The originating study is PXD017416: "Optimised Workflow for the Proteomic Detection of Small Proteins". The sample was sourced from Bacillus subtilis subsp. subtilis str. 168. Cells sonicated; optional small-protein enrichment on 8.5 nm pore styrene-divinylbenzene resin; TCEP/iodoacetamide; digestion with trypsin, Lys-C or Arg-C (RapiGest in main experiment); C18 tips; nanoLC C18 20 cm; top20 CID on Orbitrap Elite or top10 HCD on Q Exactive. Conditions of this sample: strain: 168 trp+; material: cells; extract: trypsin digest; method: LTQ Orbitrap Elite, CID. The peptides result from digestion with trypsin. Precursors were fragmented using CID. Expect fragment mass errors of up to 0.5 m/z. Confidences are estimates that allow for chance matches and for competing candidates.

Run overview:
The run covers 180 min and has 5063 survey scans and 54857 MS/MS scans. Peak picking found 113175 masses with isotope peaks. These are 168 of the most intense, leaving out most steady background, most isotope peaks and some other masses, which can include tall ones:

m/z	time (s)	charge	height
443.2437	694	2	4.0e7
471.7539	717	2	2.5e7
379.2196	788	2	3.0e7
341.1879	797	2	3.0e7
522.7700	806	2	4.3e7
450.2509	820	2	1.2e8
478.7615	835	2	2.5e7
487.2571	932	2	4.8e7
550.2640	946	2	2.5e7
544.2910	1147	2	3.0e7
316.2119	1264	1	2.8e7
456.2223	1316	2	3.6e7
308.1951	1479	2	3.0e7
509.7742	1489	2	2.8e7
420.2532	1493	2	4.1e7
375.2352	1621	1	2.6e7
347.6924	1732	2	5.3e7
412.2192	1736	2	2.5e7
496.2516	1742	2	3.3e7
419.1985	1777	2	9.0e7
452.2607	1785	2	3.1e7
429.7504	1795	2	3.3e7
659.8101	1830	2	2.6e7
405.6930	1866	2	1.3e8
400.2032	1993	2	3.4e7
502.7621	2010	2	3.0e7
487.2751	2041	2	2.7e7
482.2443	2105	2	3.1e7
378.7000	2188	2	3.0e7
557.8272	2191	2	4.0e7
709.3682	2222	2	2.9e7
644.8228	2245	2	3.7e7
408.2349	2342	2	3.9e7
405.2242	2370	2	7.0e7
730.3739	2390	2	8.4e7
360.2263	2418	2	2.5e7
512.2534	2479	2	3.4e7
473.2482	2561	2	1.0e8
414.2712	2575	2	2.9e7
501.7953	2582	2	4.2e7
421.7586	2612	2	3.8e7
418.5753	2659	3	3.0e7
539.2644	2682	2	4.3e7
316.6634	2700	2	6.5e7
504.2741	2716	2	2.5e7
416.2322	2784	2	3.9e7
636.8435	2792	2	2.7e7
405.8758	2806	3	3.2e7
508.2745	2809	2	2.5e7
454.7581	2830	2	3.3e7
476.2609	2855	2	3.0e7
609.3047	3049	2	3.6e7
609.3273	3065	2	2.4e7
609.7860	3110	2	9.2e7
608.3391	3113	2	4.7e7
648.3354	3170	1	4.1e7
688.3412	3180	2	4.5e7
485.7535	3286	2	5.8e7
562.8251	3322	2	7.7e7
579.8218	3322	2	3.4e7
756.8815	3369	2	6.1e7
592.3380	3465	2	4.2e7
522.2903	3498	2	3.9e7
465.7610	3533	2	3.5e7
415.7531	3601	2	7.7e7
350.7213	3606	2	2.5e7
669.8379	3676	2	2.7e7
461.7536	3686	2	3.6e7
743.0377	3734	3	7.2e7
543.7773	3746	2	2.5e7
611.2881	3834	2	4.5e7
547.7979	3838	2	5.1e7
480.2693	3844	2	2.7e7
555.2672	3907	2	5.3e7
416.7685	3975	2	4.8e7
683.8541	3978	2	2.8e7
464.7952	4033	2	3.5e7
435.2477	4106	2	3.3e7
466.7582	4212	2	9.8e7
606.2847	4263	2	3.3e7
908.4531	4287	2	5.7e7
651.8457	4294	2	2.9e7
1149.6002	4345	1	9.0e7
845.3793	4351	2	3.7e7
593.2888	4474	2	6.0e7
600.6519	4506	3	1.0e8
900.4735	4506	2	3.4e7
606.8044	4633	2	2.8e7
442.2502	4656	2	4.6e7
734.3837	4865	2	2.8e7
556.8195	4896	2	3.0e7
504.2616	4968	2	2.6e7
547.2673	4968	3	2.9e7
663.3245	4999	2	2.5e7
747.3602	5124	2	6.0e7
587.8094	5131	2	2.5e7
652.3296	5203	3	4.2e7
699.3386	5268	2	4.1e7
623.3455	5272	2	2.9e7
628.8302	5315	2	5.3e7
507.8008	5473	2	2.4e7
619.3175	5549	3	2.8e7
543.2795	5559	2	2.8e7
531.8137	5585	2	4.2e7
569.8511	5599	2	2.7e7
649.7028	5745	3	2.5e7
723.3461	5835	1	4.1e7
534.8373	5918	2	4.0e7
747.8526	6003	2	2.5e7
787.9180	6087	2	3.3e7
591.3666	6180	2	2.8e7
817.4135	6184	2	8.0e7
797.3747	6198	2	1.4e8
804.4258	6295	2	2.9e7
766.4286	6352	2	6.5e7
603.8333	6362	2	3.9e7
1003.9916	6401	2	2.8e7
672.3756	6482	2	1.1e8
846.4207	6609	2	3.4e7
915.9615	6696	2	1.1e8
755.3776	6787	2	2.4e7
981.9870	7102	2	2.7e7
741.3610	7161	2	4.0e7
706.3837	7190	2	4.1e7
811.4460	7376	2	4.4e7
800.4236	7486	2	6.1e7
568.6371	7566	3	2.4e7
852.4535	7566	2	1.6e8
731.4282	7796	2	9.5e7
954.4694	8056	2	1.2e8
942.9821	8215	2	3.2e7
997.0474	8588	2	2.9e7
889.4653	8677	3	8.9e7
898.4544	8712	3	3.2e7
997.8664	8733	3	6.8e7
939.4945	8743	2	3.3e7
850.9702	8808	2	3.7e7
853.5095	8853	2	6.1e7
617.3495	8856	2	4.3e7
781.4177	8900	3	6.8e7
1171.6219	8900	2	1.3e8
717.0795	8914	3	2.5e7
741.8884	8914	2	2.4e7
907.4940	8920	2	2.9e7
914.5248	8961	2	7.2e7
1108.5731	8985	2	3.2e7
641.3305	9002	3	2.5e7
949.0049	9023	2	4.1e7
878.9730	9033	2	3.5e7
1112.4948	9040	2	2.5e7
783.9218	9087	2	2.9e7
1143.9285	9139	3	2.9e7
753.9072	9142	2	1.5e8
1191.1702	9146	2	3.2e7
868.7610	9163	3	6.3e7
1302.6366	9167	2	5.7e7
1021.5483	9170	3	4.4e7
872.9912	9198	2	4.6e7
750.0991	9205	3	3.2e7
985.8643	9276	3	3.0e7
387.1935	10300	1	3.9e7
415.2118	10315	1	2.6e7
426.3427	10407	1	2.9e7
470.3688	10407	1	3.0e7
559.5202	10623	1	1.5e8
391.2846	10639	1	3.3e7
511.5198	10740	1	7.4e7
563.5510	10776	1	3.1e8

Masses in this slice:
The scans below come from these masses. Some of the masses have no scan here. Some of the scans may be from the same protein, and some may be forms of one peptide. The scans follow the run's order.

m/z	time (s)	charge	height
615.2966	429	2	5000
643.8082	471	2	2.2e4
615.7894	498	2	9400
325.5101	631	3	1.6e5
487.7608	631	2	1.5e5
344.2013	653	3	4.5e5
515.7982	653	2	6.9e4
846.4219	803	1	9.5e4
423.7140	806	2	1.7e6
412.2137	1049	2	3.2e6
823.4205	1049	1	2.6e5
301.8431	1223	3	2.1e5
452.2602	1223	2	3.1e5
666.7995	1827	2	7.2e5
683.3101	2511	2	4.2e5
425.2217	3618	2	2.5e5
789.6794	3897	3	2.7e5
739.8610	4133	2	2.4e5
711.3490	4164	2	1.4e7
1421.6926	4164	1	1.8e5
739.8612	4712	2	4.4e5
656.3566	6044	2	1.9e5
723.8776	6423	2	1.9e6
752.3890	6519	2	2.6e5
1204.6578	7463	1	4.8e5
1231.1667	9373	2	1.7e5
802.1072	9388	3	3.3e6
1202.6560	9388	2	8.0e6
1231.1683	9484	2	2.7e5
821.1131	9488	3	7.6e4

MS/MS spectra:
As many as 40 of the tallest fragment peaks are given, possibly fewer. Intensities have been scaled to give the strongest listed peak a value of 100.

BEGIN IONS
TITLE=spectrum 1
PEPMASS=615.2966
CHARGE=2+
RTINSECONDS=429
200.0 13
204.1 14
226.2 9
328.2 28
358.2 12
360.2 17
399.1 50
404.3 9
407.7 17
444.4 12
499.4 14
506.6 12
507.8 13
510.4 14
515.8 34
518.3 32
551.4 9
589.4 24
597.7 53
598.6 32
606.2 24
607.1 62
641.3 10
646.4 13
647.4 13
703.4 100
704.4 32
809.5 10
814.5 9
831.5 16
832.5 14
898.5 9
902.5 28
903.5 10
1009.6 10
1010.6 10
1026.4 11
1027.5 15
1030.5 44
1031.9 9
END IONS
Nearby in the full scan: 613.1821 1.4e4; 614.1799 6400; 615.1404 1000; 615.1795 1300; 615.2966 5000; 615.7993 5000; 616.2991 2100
Explained peaks:
703.4	y8
399.1	b4
1030.5	y11
515.8	y11++
518.3	y5
704.4	y8 isotope
328.2	b3
902.5	y10
606.2	p-H2O++
589.4	y6
831.5	y9
204.1	y2
499.4	a5
510.4	b5-NH3
646.4	y7
1026.4	b11
641.3	b7
903.5	y10 isotope
404.3	y4
Top candidate: AQQAQGGANAEGK, 0.99
Protein: Chaperone protein DnaK (dnaK, P17820)

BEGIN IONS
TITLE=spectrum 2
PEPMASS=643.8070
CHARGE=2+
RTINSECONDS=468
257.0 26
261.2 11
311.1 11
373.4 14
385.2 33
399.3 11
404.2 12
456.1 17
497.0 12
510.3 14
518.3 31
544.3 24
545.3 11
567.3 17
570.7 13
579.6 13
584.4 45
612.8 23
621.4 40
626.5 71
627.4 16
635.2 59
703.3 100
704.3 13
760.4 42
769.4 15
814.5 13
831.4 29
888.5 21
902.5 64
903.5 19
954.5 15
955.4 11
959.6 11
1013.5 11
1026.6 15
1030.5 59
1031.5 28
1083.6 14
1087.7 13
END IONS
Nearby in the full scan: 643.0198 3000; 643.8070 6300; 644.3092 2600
Compared with scan 1, the neutral mass is about 57.02 Da heavier. Shared peaks include that scan's y4, y5, y8, y9, y10 and y11. Moved by the same mass: that scan's b3 to 385.2, b4 to 456.1, b11 to 1083.6.
Explained peaks:
703.3	y8
902.5	y10
635.2	p-H2O++
1030.5	y11
584.4	b5
385.2	b3
518.3	y5
831.4	y9
1031.5	y11 isotope
257.0	b2
903.5	y10 isotope
456.1	b4
567.3	b5-NH3
769.4	b8
954.5	b10
1083.6	b11
704.3	y8 isotope
404.2	y4
1013.5	y11-NH3
955.4	b10 isotope
Top candidate: [+57.0215]-AQQAQGGANAEGK, 0.80; else other, 0.20
Protein: Chaperone protein DnaK (dnaK, P17820), if the peptide is right

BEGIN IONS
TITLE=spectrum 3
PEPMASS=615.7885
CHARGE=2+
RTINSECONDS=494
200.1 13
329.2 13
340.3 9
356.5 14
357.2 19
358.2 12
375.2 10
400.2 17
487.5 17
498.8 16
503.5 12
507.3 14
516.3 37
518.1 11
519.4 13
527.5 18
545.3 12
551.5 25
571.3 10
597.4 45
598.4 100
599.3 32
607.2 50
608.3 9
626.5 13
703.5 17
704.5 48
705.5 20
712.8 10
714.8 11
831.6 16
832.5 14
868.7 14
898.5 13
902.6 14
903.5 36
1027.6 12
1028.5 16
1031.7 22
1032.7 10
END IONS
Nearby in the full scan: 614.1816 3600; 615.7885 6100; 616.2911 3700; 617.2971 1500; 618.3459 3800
Explained peaks:
607.2	p-H2O++
704.5	y8
516.3	y11++
903.5	y10
1031.7	y11
705.5	y8 isotope
527.5	b5
832.5	y9
898.5	b10
519.4	y5
1027.6	b11
1032.7	y11 isotope
Top candidate: AQQAQGGAN[+0.9840]AEGK, 0.65; else AQQ[+0.9840]AQGGANAEGK, 0.25
Protein: Chaperone protein DnaK (dnaK, P17820)

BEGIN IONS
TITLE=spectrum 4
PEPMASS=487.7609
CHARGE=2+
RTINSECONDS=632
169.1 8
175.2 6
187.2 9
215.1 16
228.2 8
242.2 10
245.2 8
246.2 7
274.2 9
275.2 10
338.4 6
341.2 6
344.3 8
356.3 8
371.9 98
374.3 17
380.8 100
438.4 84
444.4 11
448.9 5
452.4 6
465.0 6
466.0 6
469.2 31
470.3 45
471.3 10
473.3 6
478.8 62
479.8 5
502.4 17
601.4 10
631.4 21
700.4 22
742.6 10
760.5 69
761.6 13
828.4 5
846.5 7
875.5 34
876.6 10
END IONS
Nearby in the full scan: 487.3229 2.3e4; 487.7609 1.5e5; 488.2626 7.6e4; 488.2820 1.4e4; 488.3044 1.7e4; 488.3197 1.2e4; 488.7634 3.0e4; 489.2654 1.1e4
Explained peaks:
380.8	y6++
371.9	y6-H2O++
438.4	y7++
760.5	y6
478.8	p-H2O++
875.5	y7
700.4	b6
631.4	y5
374.3	y3
502.4	y4
215.1	b2
761.6	y6 isotope
601.4	b5
876.6	y7 isotope
275.2	y2
187.2	a2
356.3	y3-H2O
344.3	b3
473.3	b4
828.4	b7
Top candidate: VDEEQVKK, 0.99
Protein: Chaperone protein DnaK (dnaK, P17820)

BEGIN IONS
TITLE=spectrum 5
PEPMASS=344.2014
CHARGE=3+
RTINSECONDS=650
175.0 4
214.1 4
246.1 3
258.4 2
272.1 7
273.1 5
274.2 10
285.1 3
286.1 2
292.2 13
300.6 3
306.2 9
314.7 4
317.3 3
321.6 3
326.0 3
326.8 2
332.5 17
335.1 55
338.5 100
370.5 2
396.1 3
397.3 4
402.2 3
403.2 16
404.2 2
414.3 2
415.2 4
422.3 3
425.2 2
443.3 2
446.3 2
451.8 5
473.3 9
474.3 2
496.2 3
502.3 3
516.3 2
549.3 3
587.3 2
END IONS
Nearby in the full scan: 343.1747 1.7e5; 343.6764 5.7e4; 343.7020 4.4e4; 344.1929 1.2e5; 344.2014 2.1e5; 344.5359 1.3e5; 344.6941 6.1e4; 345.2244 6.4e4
Explained peaks:
338.5	p-H2O+++
403.2	y3
274.2	y2
306.2	b5-NH3++ or b5-H2O++
451.8	y7++
175.0	y1
516.3	y4
404.2	y3 isotope
Top candidate: KKEEIEVR, 0.99
Protein: Chaperone protein DnaK (dnaK, P17820)

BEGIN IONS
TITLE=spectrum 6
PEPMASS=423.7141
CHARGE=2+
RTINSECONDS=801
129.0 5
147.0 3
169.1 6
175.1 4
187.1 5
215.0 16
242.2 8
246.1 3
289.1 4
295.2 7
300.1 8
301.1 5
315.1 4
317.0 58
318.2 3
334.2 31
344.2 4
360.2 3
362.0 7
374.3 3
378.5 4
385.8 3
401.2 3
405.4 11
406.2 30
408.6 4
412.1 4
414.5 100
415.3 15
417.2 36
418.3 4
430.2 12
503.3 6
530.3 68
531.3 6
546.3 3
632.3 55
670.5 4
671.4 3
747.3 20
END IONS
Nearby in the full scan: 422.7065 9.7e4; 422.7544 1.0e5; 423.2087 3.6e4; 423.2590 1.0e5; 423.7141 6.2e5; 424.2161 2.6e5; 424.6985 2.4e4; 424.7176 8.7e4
Compared with scan 4, the neutral mass is about 128.09 Da lighter. The peaks in common include scan 4's b2 and b3. Shifted by that mass, divided by the ion's charge: that scan's y2 to 147.0 (y1 here), y3 to 246.1 (y2 here), y5 to 503.3 (y4 here), y6 to 632.3 (y5 here), y6++ to 317.0 (y5++ here).
Explained peaks:
414.5	p-H2O++
317.0	y5++
632.3	y5
747.3	y6
215.0	b2
503.3	y4
129.0	y1-H2O
187.1	a2
344.2	b3
246.1	y2
147.0	y1
Top candidate: VDEEQVK, 0.99
Protein: Chaperone protein DnaK (dnaK, P17820)

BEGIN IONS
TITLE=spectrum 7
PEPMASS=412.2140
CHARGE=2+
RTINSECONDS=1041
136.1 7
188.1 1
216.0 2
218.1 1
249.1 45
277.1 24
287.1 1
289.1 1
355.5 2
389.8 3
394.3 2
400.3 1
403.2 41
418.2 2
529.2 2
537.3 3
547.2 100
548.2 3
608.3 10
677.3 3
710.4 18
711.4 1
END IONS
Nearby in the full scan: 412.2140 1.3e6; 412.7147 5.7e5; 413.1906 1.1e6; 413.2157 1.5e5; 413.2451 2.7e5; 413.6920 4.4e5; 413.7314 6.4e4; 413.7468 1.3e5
Explained peaks:
547.2	y5
249.1	a2
403.2	p-H2O++
277.1	b2
710.4	y6
136.1	Y immonium
548.2	y5 isotope
677.3	b6
418.2	y4
529.2	y5-H2O
289.1	y3
711.4	y6 isotope
218.1	y2
Top candidate: LYEEAAK, 0.99
Protein: Chaperone protein DnaK (dnaK, P17820)

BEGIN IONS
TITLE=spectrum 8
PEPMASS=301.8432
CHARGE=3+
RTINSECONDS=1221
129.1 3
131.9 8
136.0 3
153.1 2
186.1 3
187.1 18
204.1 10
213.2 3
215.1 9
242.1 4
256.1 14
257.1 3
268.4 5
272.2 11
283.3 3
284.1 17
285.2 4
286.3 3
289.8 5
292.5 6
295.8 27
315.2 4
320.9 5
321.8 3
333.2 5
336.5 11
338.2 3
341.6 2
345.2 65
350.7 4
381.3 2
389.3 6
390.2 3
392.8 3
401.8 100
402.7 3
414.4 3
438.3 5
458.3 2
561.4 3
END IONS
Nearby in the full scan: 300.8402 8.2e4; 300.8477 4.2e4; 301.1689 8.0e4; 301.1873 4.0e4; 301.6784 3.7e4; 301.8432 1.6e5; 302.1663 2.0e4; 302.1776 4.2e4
Explained peaks:
401.8	y7++
345.2	y6++
187.1	a2 or y2-NH3
272.2	y5-H2O++
204.1	y2
215.1	b2
333.2	y3
350.7	b6++
561.4	y5
458.3	b4
Top candidate: TLKDLEGK, 0.99
Protein: Chaperone protein DnaK (dnaK, P17820)

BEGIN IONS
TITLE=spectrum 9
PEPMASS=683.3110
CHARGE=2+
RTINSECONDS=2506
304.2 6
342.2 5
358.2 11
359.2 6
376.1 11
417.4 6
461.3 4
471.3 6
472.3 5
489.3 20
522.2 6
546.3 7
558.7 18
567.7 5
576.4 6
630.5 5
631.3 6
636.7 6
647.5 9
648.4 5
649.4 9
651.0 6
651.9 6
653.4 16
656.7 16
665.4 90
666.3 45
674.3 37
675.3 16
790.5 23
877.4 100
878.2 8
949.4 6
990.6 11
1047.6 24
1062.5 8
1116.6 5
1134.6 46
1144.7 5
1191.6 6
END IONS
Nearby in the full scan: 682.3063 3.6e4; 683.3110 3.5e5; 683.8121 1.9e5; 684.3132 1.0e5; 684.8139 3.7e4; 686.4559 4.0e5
Explained peaks:
877.4	y7
1134.6	y10
674.3	p-H2O++
1047.6	y9
790.5	y6
489.3	b5
558.7	y10-H2O++
358.2	b4-H2O
376.1	b4
990.6	y8
1062.5	b10
546.3	y4
304.2	y2
1191.6	b11
417.4	y3
576.4	b6
949.4	b9
471.3	b5-H2O
1116.6	y10-H2O
461.3	a5
Top candidate: [+57.0215]-SSSGLSDEEIER, 0.55; else other, 0.45
Protein: Chaperone protein DnaK (dnaK, P17820), if the peptide is right

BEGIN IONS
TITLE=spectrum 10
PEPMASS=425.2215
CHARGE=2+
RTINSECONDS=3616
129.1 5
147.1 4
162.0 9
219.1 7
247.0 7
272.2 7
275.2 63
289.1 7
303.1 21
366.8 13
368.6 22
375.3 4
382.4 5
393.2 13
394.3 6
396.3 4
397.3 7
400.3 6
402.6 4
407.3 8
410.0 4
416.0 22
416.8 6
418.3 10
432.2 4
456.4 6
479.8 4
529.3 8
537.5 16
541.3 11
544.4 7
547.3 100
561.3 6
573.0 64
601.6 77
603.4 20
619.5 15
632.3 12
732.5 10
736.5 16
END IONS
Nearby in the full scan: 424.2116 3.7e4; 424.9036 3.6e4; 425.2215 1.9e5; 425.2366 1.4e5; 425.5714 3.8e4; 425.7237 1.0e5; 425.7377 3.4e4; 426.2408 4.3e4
Explained peaks: -
Top candidate: not identified

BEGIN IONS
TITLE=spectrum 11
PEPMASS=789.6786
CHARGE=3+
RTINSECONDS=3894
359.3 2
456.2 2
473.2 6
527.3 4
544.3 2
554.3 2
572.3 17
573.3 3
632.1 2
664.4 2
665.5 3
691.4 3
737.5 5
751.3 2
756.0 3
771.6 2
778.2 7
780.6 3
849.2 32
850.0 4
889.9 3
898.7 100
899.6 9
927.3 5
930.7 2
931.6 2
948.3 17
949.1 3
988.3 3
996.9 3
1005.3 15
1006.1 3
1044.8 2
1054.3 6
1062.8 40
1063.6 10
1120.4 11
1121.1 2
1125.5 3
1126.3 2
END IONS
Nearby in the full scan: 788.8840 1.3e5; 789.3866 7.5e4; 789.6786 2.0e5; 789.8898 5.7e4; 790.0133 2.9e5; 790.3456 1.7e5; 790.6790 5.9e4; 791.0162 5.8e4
Explained peaks:
898.7	y15++
1062.8	y18++
849.2	y14++
948.3	y16++
572.3	b5
1005.3	y17++
1120.4	y19++
473.2	b4
756.0	y12++
573.3	b5 isotope
691.4	y11++
359.3	b3
Top candidate: [+57.0215]-ADDNVVDAEYEEVNDDQNKK, 0.35; else other, 0.65
Protein: Chaperone protein DnaK (dnaK, P17820), if the peptide is right

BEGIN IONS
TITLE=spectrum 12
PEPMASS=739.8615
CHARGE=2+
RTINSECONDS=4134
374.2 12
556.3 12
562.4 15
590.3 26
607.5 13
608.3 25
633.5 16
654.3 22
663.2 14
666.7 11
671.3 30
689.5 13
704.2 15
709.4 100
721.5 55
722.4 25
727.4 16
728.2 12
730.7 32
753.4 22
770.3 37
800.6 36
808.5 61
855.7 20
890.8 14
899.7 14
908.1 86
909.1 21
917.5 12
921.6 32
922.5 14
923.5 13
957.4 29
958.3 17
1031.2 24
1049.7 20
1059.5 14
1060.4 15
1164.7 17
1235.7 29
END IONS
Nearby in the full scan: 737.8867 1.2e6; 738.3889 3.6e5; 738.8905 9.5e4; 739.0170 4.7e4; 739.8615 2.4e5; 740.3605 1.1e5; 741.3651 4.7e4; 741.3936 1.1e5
Explained peaks:
709.4	y5
808.5	y6
770.3	b7
730.7	p-H2O++
921.6	y7
671.3	b6
1235.7	y10
654.3	b6-NH3
753.4	b7-NH3
1049.7	y8
1164.7	y9
562.4	y4
922.5	y7 isotope
917.5	b8
Top candidate: NEADQLVFQTE[+57.0215]K, 0.70; else other, 0.30
Protein: Chaperone protein DnaK (dnaK, P17820), if the peptide is right

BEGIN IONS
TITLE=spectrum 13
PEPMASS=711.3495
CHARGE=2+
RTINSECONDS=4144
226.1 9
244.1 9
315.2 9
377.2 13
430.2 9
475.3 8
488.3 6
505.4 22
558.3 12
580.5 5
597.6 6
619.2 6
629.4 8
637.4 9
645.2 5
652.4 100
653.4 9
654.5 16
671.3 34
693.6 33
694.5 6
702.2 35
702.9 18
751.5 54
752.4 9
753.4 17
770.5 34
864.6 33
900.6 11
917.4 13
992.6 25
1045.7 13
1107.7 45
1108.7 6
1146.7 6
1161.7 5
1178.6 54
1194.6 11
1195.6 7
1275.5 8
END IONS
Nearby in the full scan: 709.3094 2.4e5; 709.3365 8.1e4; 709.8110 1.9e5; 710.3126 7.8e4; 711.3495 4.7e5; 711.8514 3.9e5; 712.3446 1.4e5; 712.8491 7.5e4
Explained peaks:
652.4	y5
751.5	y6
1178.6	y10
1107.7	y9
702.2	p-H2O++
770.5	b7
671.3	b6
864.6	y7
992.6	y8
505.4	y4
753.4	b7-NH3
654.5	y11++ or b6-NH3
917.4	b8
377.2	y3
1045.7	b9
558.3	b5
900.6	b8-NH3
315.2	b3
244.1	b2
430.2	b4
653.4	y5 isotope
226.1	b2-H2O
1275.5	b11
1146.7	b10
1108.7	y9 isotope
488.3	y4-NH3
1161.7	y10-NH3
Top candidate: NEADQLVFQTEK, 0.99
Protein: Chaperone protein DnaK (dnaK, P17820)

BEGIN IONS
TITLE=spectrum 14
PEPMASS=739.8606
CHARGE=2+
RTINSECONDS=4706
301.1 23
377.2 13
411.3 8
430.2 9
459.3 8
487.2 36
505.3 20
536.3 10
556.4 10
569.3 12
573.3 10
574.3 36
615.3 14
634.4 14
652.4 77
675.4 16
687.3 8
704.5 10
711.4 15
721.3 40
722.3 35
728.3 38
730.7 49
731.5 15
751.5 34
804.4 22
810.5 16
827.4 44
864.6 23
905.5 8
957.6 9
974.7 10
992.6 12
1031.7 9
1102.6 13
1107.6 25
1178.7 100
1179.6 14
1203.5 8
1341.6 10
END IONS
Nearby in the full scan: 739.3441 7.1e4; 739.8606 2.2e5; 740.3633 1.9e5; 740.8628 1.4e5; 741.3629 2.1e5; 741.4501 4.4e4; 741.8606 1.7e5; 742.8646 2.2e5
Against scan 13, the neutral mass is about 57.02 Da heavier. Shared peaks include scan 13's y3, y4, y5, y6, y7, y8, y9 and y10. Shifted by that mass: that scan's b2 to 301.1, b4 to 487.2, b5 to 615.3, b6 to 728.3, b7 to 827.4.
Explained peaks:
1178.7	y10
652.4	y5
730.7	p-H2O++
827.4	b7
728.3	b6
487.2	b4
751.5	y6
1107.6	y9
864.6	y7
301.1	b2
505.3	y4
810.5	b7-NH3
711.4	b6-NH3
615.3	b5
634.4	y5-H2O
1179.6	y10 isotope
1102.6	b9
377.2	y3
992.6	y8
1203.5	b10
459.3	a4
Top candidate: [+57.0215]-NEADQLVFQTEK, 0.70; else other, 0.30
Protein: Chaperone protein DnaK (dnaK, P17820), if the peptide is right

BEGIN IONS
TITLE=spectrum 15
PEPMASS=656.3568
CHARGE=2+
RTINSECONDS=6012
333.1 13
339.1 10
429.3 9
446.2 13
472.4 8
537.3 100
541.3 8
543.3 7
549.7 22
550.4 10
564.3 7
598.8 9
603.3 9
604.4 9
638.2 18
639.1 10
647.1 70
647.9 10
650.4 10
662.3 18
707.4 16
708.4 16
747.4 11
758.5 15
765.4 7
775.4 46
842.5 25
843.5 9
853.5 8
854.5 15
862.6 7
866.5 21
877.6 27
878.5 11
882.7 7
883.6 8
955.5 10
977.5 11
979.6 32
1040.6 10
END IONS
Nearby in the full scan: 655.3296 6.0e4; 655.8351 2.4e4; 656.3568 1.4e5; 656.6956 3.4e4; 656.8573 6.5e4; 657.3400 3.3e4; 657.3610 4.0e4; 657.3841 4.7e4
Explained peaks:
537.3	y5
647.1	p-H2O++
775.4	b6
979.6	y9
866.5	y8
662.3	b5
758.5	b6-NH3
854.5	b7-H2O
333.1	b2
446.2	b3
747.4	y7-H2O or a6
650.4	y6
1040.6	b9
429.3	b3-NH3
765.4	y7
Top candidate: [+57.0215]-FQLTDIPPAPR, 0.70; else other, 0.30
Protein: Chaperone protein DnaK (dnaK, P17820), if the peptide is right

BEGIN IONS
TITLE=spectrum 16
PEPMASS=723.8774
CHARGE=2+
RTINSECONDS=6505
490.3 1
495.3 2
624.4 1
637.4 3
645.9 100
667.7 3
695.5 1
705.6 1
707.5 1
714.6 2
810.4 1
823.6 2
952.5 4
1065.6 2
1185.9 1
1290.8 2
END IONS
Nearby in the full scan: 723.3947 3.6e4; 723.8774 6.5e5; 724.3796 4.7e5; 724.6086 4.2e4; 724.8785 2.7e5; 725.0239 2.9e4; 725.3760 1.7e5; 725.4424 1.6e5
Explained peaks:
645.9	y11++
952.5	y8
637.4	y5
1065.6	y9
1290.8	y11
495.3	b5
490.3	y4
624.4	b6
Top candidate: GVPQIEVSFDIDK, 0.99
Protein: Chaperone protein DnaK (dnaK, P17820)

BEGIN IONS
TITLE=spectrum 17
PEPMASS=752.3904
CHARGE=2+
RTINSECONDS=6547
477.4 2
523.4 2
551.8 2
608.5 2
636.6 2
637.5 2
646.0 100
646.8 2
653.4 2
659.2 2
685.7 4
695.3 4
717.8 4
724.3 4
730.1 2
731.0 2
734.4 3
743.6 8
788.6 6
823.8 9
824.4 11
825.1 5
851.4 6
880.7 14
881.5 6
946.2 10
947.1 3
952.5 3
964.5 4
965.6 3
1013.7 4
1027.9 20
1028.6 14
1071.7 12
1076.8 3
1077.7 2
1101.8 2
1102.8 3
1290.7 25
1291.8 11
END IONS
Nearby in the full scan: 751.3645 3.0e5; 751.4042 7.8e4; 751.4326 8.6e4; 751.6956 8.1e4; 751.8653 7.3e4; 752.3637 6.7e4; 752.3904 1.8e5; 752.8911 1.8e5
Relative to scan 16, this peptide measures about 57.03 Da heavier. Recurring here: scan 16's y5, y8, y11 and y11++.
Explained peaks:
646.0	y11++
1290.7	y11
1291.8	y11 isotope
743.6	p-H2O++
724.3	y6
952.5	y8
653.4	a6
637.5	y5
Top candidate: [+57.0215]-GVPQIEVSFDIDK, 0.75; else LGANAILGVSMAC[+57.0215]AR, 0.10
Protein: Chaperone protein DnaK (dnaK, P17820), if the peptide is right

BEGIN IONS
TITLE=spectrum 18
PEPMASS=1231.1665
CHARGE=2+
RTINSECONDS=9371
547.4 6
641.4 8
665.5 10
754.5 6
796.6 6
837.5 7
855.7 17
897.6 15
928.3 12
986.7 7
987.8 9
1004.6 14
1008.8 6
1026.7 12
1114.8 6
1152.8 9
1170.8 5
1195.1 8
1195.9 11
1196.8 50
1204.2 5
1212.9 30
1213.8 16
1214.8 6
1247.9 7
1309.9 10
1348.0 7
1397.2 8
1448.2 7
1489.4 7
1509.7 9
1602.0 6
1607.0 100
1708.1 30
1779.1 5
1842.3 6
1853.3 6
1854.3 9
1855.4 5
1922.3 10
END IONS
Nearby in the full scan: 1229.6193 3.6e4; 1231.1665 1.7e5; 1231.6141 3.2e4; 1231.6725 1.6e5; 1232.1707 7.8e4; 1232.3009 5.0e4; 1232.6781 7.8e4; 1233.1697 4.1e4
Explained peaks:
1607.0	y15
1196.8	y11
1708.1	y16
855.7	b8
897.6	y8
1026.7	y9
1922.3	y18
1309.9	y12
1854.3	b17
1152.8	b11
1247.9	b12-H2O
796.6	y7
754.5	b7
1855.4	b17 isotope
Top candidate: DVVLLDVTPLSLGIETM[+57.0215]GGVFTK, 0.35; else DVVLLDVTPLSLGIETMGGVFTK[+57.0215], 0.15; else other, 0.50
Protein: Chaperone protein DnaK (dnaK, P17820), if the peptide is right

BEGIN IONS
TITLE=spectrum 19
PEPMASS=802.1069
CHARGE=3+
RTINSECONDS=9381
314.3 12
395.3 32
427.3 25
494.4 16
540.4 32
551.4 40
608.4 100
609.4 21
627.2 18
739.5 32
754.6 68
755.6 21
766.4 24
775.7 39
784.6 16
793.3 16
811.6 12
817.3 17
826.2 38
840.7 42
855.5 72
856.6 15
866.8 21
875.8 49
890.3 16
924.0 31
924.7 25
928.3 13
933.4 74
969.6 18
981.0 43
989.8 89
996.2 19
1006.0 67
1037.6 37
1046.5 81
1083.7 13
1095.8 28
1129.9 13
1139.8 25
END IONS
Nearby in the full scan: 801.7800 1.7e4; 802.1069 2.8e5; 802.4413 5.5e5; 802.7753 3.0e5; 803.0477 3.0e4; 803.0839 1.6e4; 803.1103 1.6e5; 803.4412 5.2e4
Explained peaks:
608.4	y6
989.8	y19++
1046.5	y20++
933.4	y18++
855.5	b8
754.6	b7
1006.0	b20++
875.8	y17++
840.7	y8
551.4	y5
775.7	y15++
826.2	y16++
739.5	y7
540.4	b5
395.3	y3
1095.8	y21++
427.3	b4
755.6	b7 isotope
609.4	y6 isotope
627.2	y12++
969.6	y9
817.3	y16-H2O++
890.3	b17-H2O++
494.4	y4
856.6	b8 isotope
1129.9	b22++
314.3	b3
Top candidate: DVVLLDVTPLSLGIETMGGVFTK, 0.99
Protein: Chaperone protein DnaK (dnaK, P17820)

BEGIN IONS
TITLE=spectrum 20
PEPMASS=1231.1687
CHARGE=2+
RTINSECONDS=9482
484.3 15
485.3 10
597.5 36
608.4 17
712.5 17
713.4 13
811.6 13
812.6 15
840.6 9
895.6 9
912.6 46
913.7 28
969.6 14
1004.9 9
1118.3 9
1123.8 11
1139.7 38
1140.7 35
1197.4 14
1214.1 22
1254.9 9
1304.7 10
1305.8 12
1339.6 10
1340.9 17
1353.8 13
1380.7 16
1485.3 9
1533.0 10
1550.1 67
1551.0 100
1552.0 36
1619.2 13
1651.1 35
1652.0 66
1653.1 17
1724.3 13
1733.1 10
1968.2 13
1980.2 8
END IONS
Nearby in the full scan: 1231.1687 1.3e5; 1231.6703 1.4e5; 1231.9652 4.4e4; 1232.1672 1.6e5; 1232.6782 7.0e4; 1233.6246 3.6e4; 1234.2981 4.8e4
Relative to scan 19, the neutral mass is about 57.02 Da heavier. The peaks in common include that scan's y6, y8 and y9. Shifted by that mass: scan 19's b4 to 484.3, b5 to 597.5, b7 to 811.6, b8 to 912.6.
Explained peaks:
1550.1	y15
912.6	b8
1139.7	y11
597.5	b5
1651.1	y16
913.7	b8 isotope
608.4	y6
712.5	b6
484.3	b4
969.6	y9
1968.2	b19
811.6	b7
1733.1	y17-NH3
1533.0	y15-NH3
840.6	y8
895.6	b8-NH3
Top candidate: [+57.0215]-DVVLLDVTPLSLGIETMGGVFTK, 0.75; else other, 0.25
Protein: Chaperone protein DnaK (dnaK, P17820), if the peptide is right

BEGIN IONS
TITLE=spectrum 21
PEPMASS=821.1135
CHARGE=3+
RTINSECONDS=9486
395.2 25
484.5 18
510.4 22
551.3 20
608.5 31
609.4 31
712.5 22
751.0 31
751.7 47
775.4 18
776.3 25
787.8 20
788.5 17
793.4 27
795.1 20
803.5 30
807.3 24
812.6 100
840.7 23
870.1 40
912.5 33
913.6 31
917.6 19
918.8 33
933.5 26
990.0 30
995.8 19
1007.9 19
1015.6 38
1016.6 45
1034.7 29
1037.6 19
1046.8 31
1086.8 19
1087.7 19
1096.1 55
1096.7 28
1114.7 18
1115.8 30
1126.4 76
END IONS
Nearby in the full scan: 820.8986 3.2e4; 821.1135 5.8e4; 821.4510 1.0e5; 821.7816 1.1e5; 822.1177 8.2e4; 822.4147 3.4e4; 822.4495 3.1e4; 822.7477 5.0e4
Explained peaks:
1096.1	y21++
918.8	b17-H2O++
912.5	b8
608.5	y6
990.0	y19++
793.4	b7-H2O
933.5	y18++
395.2	y3
840.7	y8
712.5	b6
551.3	y5
1086.8	y21-H2O++
775.4	y15++
484.5	b4
Top candidate: [+57.0215]-DVVLLDVTPLSLGIETMGGVFTK, 0.35; else other, 0.65
Protein: Chaperone protein DnaK (dnaK, P17820), if the peptide is right

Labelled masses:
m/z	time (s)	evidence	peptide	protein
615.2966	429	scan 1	AQQAQGGANAEGK	dnaK
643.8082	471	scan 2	[+57.0215]-AQQAQGGANAEGK (uncertain)	dnaK, if the peptide is right
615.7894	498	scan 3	AQQAQGGAN[+0.9840]AEGK (site uncertain)	dnaK
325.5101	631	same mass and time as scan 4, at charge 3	VDEEQVKK	dnaK
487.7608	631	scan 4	VDEEQVKK	dnaK
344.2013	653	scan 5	KKEEIEVR	dnaK
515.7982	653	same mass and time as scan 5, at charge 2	KKEEIEVR	dnaK
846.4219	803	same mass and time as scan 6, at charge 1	VDEEQVK	dnaK
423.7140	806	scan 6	VDEEQVK	dnaK
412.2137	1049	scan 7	LYEEAAK	dnaK
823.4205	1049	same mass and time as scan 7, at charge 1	LYEEAAK	dnaK
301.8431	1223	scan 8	TLKDLEGK	dnaK
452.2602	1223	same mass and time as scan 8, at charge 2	TLKDLEGK	dnaK
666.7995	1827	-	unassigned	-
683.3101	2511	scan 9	[+57.0215]-SSSGLSDEEIER (uncertain)	dnaK, if the peptide is right
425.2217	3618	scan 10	unassigned	-
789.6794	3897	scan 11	[+57.0215]-ADDNVVDAEYEEVNDDQNKK (only a guess)	dnaK, if the peptide is right
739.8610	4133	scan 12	NEADQLVFQTE[+57.0215]K (uncertain)	dnaK, if the peptide is right
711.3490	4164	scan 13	NEADQLVFQTEK	dnaK
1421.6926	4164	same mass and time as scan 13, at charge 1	NEADQLVFQTEK	dnaK
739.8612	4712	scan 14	[+57.0215]-NEADQLVFQTEK (uncertain)	dnaK, if the peptide is right
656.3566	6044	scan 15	[+57.0215]-FQLTDIPPAPR (uncertain)	dnaK, if the peptide is right
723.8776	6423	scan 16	GVPQIEVSFDIDK	dnaK
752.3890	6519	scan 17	[+57.0215]-GVPQIEVSFDIDK (uncertain)	dnaK, if the peptide is right
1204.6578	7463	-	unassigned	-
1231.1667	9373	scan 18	DVVLLDVTPLSLGIETM[+57.0215]GGVFTK (only a guess)	dnaK, if the peptide is right
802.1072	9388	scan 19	DVVLLDVTPLSLGIETMGGVFTK	dnaK
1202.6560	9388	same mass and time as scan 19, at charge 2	DVVLLDVTPLSLGIETMGGVFTK	dnaK
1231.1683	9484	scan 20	[+57.0215]-DVVLLDVTPLSLGIETMGGVFTK (uncertain)	dnaK, if the peptide is right
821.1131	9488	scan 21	[+57.0215]-DVVLLDVTPLSLGIETMGGVFTK (only a guess)	dnaK, if the peptide is right

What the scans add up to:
- Scans 1, 3, 4, 5, 6, 7, 8, 13, 16 and 19: 9 peptides of Chaperone protein DnaK (dnaK, P17820). These scans cover residues 358-380, 438-450, 499-534 and 572-591 of its 611 residues. Scans 2, 9, 11, 12, 14, 15, 17, 18, 20 and 21 may belong here too.